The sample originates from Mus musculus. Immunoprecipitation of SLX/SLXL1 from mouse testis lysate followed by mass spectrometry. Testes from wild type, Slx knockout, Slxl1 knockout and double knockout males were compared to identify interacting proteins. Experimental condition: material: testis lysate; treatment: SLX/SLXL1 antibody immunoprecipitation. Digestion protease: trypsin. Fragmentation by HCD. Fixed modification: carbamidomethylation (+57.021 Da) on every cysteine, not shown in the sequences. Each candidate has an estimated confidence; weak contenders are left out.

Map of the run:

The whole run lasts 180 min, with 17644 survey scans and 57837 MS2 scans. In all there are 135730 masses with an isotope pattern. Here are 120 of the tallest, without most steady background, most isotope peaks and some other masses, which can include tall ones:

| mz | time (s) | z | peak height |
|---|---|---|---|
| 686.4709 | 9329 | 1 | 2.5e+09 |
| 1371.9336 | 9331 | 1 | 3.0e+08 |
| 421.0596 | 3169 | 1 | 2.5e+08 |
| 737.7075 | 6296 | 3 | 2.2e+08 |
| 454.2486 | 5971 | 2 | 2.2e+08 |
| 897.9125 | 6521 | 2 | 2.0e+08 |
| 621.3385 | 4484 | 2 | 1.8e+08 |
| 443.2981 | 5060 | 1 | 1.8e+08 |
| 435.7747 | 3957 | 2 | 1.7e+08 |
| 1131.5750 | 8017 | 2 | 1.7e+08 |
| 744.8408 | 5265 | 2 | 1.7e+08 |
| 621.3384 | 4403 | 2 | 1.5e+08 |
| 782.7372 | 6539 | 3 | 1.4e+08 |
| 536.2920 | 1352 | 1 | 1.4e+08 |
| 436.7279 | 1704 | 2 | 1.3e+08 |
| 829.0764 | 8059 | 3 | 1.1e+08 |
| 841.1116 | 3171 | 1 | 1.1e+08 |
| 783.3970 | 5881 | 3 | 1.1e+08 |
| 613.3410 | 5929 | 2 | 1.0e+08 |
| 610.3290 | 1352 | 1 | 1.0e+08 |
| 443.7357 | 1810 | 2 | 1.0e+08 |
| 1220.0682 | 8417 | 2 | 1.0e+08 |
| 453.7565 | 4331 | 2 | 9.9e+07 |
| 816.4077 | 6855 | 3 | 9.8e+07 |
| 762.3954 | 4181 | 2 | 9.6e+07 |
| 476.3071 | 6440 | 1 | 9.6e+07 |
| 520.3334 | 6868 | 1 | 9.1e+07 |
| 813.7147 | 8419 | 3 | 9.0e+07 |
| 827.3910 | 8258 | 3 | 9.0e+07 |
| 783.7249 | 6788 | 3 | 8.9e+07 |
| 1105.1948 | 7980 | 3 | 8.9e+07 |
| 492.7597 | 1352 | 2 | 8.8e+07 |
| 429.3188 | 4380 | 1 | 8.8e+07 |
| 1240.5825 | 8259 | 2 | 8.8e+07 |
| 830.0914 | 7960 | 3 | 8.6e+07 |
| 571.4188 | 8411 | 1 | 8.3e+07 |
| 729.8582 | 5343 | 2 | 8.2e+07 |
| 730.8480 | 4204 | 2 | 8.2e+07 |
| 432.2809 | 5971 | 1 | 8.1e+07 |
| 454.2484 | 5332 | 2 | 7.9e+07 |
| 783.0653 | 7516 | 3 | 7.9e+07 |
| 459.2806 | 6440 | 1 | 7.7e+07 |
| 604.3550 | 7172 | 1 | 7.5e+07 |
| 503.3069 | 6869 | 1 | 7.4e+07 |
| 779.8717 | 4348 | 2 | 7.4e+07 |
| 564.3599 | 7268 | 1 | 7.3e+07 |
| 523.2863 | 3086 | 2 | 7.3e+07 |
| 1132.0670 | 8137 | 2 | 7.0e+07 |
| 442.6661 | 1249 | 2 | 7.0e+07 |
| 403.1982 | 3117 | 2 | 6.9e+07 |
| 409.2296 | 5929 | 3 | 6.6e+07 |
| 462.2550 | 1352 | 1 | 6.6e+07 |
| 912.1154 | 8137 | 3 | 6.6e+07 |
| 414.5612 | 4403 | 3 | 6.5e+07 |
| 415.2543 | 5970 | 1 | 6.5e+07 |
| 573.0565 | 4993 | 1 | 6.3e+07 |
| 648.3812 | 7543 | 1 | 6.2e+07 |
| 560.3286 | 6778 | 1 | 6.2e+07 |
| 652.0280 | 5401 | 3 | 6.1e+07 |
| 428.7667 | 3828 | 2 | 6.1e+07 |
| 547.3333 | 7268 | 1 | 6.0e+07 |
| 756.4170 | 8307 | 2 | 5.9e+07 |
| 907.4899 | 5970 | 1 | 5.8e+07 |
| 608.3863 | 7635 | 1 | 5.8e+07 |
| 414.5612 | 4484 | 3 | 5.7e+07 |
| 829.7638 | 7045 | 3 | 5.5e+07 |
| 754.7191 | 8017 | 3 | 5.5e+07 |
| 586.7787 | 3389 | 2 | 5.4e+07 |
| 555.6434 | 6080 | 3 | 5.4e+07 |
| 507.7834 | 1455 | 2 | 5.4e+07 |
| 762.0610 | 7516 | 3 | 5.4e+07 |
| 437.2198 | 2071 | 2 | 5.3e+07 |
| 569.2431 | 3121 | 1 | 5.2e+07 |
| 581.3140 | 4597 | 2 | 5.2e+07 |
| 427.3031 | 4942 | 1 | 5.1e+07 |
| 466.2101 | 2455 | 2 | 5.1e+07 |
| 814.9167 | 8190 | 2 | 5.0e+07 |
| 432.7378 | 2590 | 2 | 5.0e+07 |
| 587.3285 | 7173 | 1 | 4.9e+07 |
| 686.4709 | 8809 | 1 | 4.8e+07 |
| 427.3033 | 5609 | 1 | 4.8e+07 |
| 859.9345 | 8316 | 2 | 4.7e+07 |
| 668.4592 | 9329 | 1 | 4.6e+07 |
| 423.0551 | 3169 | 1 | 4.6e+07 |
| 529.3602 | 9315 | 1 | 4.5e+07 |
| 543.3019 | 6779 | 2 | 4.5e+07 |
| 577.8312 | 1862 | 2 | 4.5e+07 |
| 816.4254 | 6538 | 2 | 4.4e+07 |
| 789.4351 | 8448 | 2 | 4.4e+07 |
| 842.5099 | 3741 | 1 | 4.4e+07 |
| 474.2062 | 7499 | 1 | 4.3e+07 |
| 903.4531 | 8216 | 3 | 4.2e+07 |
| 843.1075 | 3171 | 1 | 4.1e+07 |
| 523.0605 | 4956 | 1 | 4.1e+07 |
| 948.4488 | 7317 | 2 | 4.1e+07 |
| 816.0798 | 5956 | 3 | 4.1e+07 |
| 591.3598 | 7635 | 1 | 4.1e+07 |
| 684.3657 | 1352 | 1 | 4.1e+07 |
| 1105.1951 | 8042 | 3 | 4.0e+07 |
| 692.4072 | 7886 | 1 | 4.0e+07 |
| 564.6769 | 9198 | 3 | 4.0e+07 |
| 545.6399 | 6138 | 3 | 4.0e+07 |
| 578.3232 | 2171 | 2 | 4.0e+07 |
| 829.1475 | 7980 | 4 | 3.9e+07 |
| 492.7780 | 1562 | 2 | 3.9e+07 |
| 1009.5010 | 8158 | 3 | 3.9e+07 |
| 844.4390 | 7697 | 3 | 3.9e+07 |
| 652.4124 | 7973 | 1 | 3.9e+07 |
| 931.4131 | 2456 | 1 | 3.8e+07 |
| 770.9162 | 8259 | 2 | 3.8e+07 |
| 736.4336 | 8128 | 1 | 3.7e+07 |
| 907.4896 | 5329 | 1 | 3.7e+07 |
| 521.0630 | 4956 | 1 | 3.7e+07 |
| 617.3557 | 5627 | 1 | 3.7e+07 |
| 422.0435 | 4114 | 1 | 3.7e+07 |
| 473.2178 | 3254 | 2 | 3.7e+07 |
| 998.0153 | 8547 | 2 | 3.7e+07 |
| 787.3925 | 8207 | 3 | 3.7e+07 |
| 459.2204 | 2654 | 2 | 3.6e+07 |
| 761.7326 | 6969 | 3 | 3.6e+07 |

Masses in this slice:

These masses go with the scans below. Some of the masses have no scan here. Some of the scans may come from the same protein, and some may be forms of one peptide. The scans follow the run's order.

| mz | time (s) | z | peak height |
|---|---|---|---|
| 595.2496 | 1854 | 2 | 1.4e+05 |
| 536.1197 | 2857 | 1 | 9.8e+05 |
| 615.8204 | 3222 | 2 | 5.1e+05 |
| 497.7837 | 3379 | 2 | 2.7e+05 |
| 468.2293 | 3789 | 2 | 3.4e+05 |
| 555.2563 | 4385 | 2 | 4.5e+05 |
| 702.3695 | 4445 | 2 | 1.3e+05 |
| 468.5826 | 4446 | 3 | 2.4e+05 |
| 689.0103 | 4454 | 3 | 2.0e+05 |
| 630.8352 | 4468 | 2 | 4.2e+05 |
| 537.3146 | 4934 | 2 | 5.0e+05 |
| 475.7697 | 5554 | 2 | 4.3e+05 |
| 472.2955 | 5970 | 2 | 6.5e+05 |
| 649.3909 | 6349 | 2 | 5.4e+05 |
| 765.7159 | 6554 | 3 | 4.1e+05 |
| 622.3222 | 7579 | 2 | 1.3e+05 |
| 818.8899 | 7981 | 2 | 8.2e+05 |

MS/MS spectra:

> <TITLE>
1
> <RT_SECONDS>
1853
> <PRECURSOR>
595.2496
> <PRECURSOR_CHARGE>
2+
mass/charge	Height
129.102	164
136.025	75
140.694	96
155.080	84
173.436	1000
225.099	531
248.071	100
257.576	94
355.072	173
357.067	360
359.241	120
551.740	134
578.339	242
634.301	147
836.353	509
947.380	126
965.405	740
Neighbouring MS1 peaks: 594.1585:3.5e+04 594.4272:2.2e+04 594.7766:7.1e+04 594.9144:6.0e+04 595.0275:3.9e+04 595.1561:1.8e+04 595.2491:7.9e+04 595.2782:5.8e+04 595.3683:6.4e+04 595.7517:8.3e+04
ID: SHESDCDALR - almost certain
Assigned peaks:
| m/z | ion |
|---|---|
| 225.099 | b(2) |
| 359.241 | y(3) |
| 551.740 | y(9)++ |
| 634.301 | y(5) |
| 836.353 | y(7) |
| 965.405 | y(8) |

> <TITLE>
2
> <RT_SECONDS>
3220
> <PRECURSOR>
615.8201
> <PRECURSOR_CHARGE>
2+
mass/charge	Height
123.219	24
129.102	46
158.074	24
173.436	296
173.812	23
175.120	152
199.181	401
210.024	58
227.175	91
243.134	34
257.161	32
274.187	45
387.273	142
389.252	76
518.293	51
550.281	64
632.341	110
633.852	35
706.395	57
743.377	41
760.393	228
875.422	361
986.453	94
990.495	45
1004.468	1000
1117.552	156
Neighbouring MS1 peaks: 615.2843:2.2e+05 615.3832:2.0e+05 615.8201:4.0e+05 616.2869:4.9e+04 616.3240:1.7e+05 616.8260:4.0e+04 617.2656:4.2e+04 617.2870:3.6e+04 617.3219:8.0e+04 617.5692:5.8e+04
ID: IIEDQNETIR - almost certain
Assigned peaks:
| m/z | ion |
|---|---|
| 175.120 | y(1) |
| 199.181 | a(2) |
| 227.175 | b(2) |
| 243.134 | internal-IE |
| 389.252 | y(3) |
| 518.293 | y(4) |
| 550.281 | y(9)-H2O++ |
| 632.341 | y(5) |
| 743.377 | y(6)-NH3 |
| 760.393 | y(6) |
| 875.422 | y(7) |
| 986.453 | y(8)-H2O |
| 1004.468 | y(8) |
| 1117.552 | y(9) |

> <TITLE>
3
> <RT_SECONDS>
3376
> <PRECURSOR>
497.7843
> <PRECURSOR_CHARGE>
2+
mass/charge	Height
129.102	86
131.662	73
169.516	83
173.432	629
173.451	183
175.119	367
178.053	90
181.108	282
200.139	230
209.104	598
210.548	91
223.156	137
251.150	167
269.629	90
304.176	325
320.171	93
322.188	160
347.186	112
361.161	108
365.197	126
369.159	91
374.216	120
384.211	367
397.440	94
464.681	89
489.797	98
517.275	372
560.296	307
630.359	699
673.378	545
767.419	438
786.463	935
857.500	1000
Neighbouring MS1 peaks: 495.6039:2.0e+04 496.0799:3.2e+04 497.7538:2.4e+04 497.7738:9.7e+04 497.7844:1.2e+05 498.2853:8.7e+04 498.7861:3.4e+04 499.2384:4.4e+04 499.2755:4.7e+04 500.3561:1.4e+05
ID: HALIWAQR - almost certain
Assigned peaks:
| m/z | ion |
|---|---|
| 175.119 | y(1) |
| 181.108 | a(2) |
| 209.104 | b(2) |
| 304.176 | b(3)-H2O |
| 322.188 | b(3) |
| 374.216 | y(3) |
| 560.296 | y(4) |
| 673.378 | y(5) |
| 786.463 | y(6) |
| 857.500 | y(7) |

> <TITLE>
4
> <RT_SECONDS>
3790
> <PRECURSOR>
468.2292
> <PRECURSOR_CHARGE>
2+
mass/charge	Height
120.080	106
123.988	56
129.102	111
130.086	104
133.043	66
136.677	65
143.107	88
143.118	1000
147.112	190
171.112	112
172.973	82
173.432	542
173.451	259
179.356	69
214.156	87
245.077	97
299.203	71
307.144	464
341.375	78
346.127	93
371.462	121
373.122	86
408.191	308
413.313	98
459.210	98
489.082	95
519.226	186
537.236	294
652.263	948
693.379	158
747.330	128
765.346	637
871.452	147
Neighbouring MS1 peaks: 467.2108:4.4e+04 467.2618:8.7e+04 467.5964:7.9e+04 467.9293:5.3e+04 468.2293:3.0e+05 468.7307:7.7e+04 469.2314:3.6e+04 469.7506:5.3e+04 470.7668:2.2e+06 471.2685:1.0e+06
ID: GLLDETCK - almost certain
Assigned peaks:
| m/z | ion |
|---|---|
| 129.102 | y(1)-H2O |
| 130.086 | y(1)-NH3 |
| 133.043 | imm C(cam) |
| 143.118 | a(2) |
| 147.112 | y(1) |
| 171.112 | b(2) |
| 245.077 | internal-DE |
| 307.144 | y(2) |
| 346.127 | internal-DET |
| 408.191 | y(3) |
| 459.210 | internal-LDET |
| 519.226 | y(4)-H2O |
| 537.236 | y(4) |
| 652.263 | y(5) |
| 747.330 | y(6)-H2O |
| 765.346 | y(6) |

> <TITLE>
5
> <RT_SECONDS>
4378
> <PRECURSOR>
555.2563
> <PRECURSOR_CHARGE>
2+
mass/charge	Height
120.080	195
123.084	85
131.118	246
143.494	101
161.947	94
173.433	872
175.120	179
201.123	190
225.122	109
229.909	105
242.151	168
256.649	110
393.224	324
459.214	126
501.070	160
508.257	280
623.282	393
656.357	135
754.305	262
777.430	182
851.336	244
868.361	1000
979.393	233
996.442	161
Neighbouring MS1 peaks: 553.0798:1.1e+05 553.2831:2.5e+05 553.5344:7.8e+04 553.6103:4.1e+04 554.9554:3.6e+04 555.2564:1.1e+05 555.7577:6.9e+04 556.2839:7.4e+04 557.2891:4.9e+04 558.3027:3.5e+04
ID: LQNMDDAFR - almost certain
Assigned peaks:
| m/z | ion |
|---|---|
| 120.080 | imm F |
| 175.120 | y(1) |
| 225.122 | b(2)-NH3 |
| 242.151 | b(2) |
| 393.224 | y(3) |
| 508.257 | y(4) |
| 623.282 | y(5) |
| 754.305 | y(6) |
| 851.336 | y(7)-NH3 |
| 868.361 | y(7) |
| 979.393 | y(8)-NH3 |

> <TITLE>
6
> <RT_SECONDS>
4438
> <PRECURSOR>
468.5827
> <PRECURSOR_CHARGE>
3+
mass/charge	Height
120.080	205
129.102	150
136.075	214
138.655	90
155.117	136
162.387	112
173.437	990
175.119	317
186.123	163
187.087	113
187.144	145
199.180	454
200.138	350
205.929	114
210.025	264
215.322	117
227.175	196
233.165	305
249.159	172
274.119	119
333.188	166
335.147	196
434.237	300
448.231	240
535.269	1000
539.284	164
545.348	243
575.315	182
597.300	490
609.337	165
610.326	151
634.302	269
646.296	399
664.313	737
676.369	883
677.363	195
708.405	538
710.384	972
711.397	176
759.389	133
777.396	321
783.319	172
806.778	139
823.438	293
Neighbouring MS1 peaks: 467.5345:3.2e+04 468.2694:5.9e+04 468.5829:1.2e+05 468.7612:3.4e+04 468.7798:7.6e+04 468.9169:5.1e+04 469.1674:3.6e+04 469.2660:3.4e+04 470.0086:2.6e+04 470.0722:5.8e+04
ID: GKLEAQIESLCR - almost certain
Assigned peaks:
| m/z | ion |
|---|---|
| 175.119 | y(1) |
| 186.123 | b(2) |
| 335.147 | y(2) |
| 448.231 | y(3) |
| 535.269 | y(4) |
| 609.337 | b(6)-H2O |
| 610.326 | b(6)-NH3 |
| 646.296 | y(5)-H2O |
| 664.313 | y(5) |
| 759.389 | y(6)-H2O |
| 777.396 | y(6) |

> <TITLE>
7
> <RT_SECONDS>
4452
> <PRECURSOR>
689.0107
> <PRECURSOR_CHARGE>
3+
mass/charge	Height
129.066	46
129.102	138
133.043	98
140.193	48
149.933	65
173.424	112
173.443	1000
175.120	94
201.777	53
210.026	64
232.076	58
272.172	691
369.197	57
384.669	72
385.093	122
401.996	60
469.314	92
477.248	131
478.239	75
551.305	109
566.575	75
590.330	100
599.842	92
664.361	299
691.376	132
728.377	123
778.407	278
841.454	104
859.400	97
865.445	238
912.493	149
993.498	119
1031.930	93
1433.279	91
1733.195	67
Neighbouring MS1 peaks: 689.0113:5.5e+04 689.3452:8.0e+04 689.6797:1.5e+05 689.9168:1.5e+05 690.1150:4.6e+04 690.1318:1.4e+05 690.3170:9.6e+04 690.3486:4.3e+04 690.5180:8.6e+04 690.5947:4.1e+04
ID: KVWGQELACQSSTLSQSR - almost certain
Assigned peaks:
| m/z | ion |
|---|---|
| 133.043 | imm C(cam) |
| 175.120 | y(1) |
| 477.248 | y(4) |
| 590.330 | y(5) |
| 691.376 | y(6) |
| 728.377 | b(6) |
| 778.407 | y(7) |
| 841.454 | b(7) |
| 865.445 | y(8) |
| 912.493 | b(8) |
| 993.498 | y(9) |

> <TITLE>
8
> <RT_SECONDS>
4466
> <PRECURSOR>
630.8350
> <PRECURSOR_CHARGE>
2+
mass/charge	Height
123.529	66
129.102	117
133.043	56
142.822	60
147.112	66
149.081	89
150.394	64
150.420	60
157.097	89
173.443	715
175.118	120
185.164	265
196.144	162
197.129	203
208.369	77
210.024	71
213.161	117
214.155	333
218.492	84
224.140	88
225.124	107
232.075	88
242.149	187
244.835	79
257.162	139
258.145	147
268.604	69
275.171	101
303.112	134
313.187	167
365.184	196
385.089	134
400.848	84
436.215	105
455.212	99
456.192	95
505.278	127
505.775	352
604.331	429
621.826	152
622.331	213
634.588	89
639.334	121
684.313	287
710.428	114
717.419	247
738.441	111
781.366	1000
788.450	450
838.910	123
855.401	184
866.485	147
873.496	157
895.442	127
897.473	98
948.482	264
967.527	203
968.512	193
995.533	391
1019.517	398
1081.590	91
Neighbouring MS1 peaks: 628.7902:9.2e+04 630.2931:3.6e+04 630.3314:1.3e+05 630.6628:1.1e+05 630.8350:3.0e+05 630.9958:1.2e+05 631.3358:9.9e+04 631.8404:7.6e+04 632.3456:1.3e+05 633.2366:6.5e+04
ID: QLACAISEIQK - almost certain
Assigned peaks:
| m/z | ion |
|---|---|
| 129.102 | y(1)-H2O |
| 133.043 | imm C(cam) |
| 147.112 | y(1) |
| 214.155 | a(2) |
| 224.140 | b(2)-H2O |
| 225.124 | b(2)-NH3 |
| 242.149 | b(2) |
| 257.162 | y(2)-H2O |
| 258.145 | y(2)-NH3 |
| 275.171 | y(2) |
| 303.112 | internal-ACA |
| 313.187 | b(3) |
| 455.212 | b(4)-H2O |
| 456.192 | b(4)-NH3 |
| 604.331 | y(5) |
| 621.826 | precursor-H2O++ |
| 622.331 | precursor-H2O++ iso1 |
| 639.334 | b(6)-H2O |
| 717.419 | y(6) |
| 788.450 | y(7) |
| 855.401 | b(8)-H2O |
| 948.482 | y(8) |
| 1019.517 | y(9) |

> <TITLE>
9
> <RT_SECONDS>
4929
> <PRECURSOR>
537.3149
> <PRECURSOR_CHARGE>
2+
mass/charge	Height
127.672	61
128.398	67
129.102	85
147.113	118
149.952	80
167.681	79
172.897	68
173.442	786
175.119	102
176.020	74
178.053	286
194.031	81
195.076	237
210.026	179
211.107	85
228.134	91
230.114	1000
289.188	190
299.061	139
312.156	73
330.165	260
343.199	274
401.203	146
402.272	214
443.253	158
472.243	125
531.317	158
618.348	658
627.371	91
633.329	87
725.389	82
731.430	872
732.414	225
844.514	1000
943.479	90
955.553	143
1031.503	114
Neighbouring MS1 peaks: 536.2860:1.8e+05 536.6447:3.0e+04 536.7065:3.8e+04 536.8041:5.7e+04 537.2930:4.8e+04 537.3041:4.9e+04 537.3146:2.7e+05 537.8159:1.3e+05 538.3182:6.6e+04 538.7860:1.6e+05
ID: TQLISELAAK - almost certain
Assigned peaks:
| m/z | ion |
|---|---|
| 129.102 | y(1)-H2O |
| 147.113 | y(1) |
| 230.114 | b(2) |
| 289.188 | y(3) |
| 312.156 | internal-ISE-H2O |
| 330.165 | internal-ISE |
| 343.199 | b(3) |
| 401.203 | internal-SELA |
| 402.272 | y(4) |
| 443.253 | internal-LISE |
| 531.317 | y(5) |
| 618.348 | y(6) |
| 731.430 | y(7) |
| 844.514 | y(8) |
| 955.553 | y(9)-NH3 |

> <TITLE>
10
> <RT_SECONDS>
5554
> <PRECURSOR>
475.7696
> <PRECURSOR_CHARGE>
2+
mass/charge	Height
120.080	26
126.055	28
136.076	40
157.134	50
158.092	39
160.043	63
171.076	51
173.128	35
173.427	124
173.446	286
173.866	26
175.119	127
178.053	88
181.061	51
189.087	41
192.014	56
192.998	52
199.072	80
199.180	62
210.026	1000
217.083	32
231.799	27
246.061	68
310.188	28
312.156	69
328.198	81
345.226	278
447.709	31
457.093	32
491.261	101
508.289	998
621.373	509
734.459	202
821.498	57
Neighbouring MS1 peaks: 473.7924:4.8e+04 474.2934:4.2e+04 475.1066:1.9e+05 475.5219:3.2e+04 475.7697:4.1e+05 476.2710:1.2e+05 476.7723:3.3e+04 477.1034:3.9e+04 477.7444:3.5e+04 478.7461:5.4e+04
ID: ESLIYGLR - almost certain
Assigned peaks:
| m/z | ion |
|---|---|
| 136.076 | imm Y |
| 158.092 | y(1)-NH3 |
| 175.119 | y(1) |
| 189.087 | a(2) |
| 199.072 | b(2)-H2O |
| 217.083 | b(2) |
| 312.156 | b(3)-H2O |
| 328.198 | y(3)-NH3 |
| 345.226 | y(3) |
| 491.261 | y(4)-NH3 |
| 508.289 | y(4) |
| 621.373 | y(5) |
| 734.459 | y(6) |
| 821.498 | y(7) |

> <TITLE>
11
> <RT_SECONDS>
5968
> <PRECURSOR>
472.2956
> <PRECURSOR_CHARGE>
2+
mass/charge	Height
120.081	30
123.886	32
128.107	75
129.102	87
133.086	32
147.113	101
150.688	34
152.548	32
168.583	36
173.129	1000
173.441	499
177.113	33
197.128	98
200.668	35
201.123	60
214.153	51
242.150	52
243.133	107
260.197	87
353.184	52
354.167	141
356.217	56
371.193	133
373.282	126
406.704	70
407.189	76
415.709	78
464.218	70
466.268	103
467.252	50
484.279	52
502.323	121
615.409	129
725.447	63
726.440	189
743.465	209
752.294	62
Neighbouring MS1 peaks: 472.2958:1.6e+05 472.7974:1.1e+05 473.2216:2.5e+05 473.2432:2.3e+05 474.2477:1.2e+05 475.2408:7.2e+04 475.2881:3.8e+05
ID: SIQIELLK - almost certain
Assigned peaks:
| m/z | ion |
|---|---|
| 129.102 | y(1)-H2O |
| 147.113 | y(1) |
| 173.129 | a(2) |
| 201.123 | b(2) |
| 214.153 | internal-IQ-CO |
| 242.150 | internal-IQ |
| 243.133 | internal-IE |
| 260.197 | y(2) |
| 353.184 | internal-QIE-H2O |
| 356.217 | internal-IEL |
| 371.193 | internal-QIE |
| 373.282 | y(3) |
| 484.279 | internal-IQIE |
| 502.323 | y(4) |
| 615.409 | y(5) |
| 726.440 | y(6)-NH3 |
| 743.465 | y(6) |

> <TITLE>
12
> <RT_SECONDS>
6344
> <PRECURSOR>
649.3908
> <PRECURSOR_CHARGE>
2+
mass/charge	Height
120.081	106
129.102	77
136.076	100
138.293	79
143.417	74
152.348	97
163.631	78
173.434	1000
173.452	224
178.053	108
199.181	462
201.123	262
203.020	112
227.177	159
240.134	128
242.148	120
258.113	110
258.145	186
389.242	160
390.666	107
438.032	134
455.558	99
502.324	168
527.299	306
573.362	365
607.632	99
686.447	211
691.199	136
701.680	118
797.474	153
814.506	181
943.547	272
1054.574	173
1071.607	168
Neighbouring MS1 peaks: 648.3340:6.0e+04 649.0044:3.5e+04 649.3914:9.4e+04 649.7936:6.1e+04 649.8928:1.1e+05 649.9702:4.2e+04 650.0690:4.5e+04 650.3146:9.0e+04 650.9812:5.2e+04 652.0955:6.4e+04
ID: LLQEQIALIEK - almost certain
Assigned peaks:
| m/z | ion |
|---|---|
| 129.102 | y(1)-H2O |
| 199.181 | a(2) |
| 227.177 | b(2) |
| 258.145 | y(2)-H2O |
| 389.242 | y(3) |
| 502.324 | y(4) |
| 527.299 | y(9)-H2O++ |
| 573.362 | y(5) |
| 686.447 | y(6) |
| 797.474 | y(7)-NH3 |
| 814.506 | y(7) |
| 943.547 | y(8) |
| 1054.574 | y(9)-NH3 |
| 1071.607 | y(9) |

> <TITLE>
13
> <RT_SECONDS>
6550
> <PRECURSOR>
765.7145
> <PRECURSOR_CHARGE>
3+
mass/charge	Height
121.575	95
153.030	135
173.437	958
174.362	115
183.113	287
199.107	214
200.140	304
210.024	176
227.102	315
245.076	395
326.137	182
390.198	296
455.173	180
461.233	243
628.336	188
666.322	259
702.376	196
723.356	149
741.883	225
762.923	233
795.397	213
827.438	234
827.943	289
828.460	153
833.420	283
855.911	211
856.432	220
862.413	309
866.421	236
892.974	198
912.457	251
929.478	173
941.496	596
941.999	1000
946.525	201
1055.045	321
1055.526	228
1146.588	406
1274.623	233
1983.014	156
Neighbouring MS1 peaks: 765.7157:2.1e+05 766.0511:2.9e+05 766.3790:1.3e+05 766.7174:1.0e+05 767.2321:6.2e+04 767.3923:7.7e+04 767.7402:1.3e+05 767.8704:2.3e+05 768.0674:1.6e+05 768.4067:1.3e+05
ID: QVDEIVEAHQAEIMQLANEK - highly likely
Assigned peaks:
| m/z | ion |
|---|---|
| 200.140 | a(2) |
| 326.137 | b(3)-NH3 |
| 390.198 | y(3) |
| 455.173 | b(4)-NH3 |
| 461.233 | y(4) |
| 666.322 | b(12)-H2O++ |
| 702.376 | y(6) |
| 723.356 | b(13)-NH3++ |
| 741.883 | y(13)++ |
| 795.397 | b(7)-H2O |
| 833.420 | y(7) |
| 855.911 | y(15)++ |
| 866.421 | b(8)-H2O |
| 912.457 | y(16)++ |
| 929.478 | y(8)-NH3 |
| 1146.588 | y(10) |
| 1274.623 | y(11) |

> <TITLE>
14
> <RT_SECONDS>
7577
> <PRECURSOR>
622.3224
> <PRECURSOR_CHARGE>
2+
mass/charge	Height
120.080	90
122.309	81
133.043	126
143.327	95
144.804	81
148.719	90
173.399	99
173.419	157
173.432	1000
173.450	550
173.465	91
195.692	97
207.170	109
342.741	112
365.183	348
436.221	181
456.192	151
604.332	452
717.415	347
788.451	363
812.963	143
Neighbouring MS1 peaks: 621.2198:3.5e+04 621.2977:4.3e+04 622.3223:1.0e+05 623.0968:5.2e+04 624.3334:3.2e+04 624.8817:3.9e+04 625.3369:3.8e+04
Against scan 8, the neutral mass is about 17.03 Da lighter. Recurring here: scan 8's y(5), y(6) and y(7).
ID: [Gln->pyro-Glu]-QLACAISEIQK - highly likely
Assigned peaks:
| m/z | ion |
|---|---|
| 133.043 | imm C(cam) |
| 456.192 | b(4) |
| 604.332 | y(5) |
| 717.415 | y(6) |
| 788.451 | y(7) |

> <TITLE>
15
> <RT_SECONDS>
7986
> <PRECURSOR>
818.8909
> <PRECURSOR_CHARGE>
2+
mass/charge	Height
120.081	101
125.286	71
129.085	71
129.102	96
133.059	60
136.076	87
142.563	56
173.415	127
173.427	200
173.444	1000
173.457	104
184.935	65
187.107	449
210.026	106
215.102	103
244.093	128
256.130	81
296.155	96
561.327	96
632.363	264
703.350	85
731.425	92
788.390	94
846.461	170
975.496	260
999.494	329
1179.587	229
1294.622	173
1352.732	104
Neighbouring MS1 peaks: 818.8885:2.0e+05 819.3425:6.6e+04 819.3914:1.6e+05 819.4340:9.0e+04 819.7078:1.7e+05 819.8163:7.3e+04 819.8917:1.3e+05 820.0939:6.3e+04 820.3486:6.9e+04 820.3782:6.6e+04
ID: DVQDGFEDVATELAK - almost certain
Assigned peaks:
| m/z | ion |
|---|---|
| 120.081 | imm F |
| 129.102 | y(1)-H2O |
| 187.107 | a(2) |
| 215.102 | b(2) |
| 561.327 | y(5) |
| 632.363 | y(6) |
| 731.425 | y(7) |
| 846.461 | y(8) |
| 975.496 | y(9) |
| 1179.587 | y(11) |
| 1294.622 | y(12) |

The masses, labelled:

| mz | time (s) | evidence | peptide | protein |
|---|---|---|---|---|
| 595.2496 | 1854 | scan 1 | SHESDCDALR | Lrrcc1 |
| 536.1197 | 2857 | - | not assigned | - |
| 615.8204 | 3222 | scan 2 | IIEDQNETIR | Lrrcc1 |
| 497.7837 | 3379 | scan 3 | HALIWAQR | Lrrcc1 |
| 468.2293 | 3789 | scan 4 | GLLDETCK | Lrrcc1 |
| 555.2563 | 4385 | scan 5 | LQNMDDAFR | Lrrcc1 |
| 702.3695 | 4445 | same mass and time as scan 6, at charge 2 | GKLEAQIESLCR | Lrrcc1 |
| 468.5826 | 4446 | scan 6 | GKLEAQIESLCR | Lrrcc1 |
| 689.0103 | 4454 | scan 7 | KVWGQELACQSSTLSQSR | Lrrcc1 |
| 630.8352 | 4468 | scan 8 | QLACAISEIQK | Lrrcc1 |
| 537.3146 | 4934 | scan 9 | TQLISELAAK | Lrrcc1 |
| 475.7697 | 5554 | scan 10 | ESLIYGLR | Lrrcc1 |
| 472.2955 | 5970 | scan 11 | SIQIELLK | Lrrcc1 |
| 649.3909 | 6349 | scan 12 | LLQEQIALIEK | Lrrcc1 |
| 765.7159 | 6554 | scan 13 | QVDEIVEAHQAEIMQLANEK | Lrrcc1 |
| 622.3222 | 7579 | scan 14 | [Gln->pyro-Glu]-QLACAISEIQK | Lrrcc1 |
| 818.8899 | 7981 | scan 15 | DVQDGFEDVATELAK | Lrrcc1 |

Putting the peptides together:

- Scans 1, 2, 3, 4, 5, 6, 7, 8, 9, 10, 11, 12, 13, 14 and 15: 14 peptides of Leucine-rich repeat and coiled-coil domain-containing protein 1 (Lrrcc1, Q69ZB0). These scans cover residues 650-664, 667-674, 729-736, 740-757, 761-790, 798-807, 812-821, 836-846, 947-955, 957-976, 996-1003 and 1014-1024 of its 1026 residues.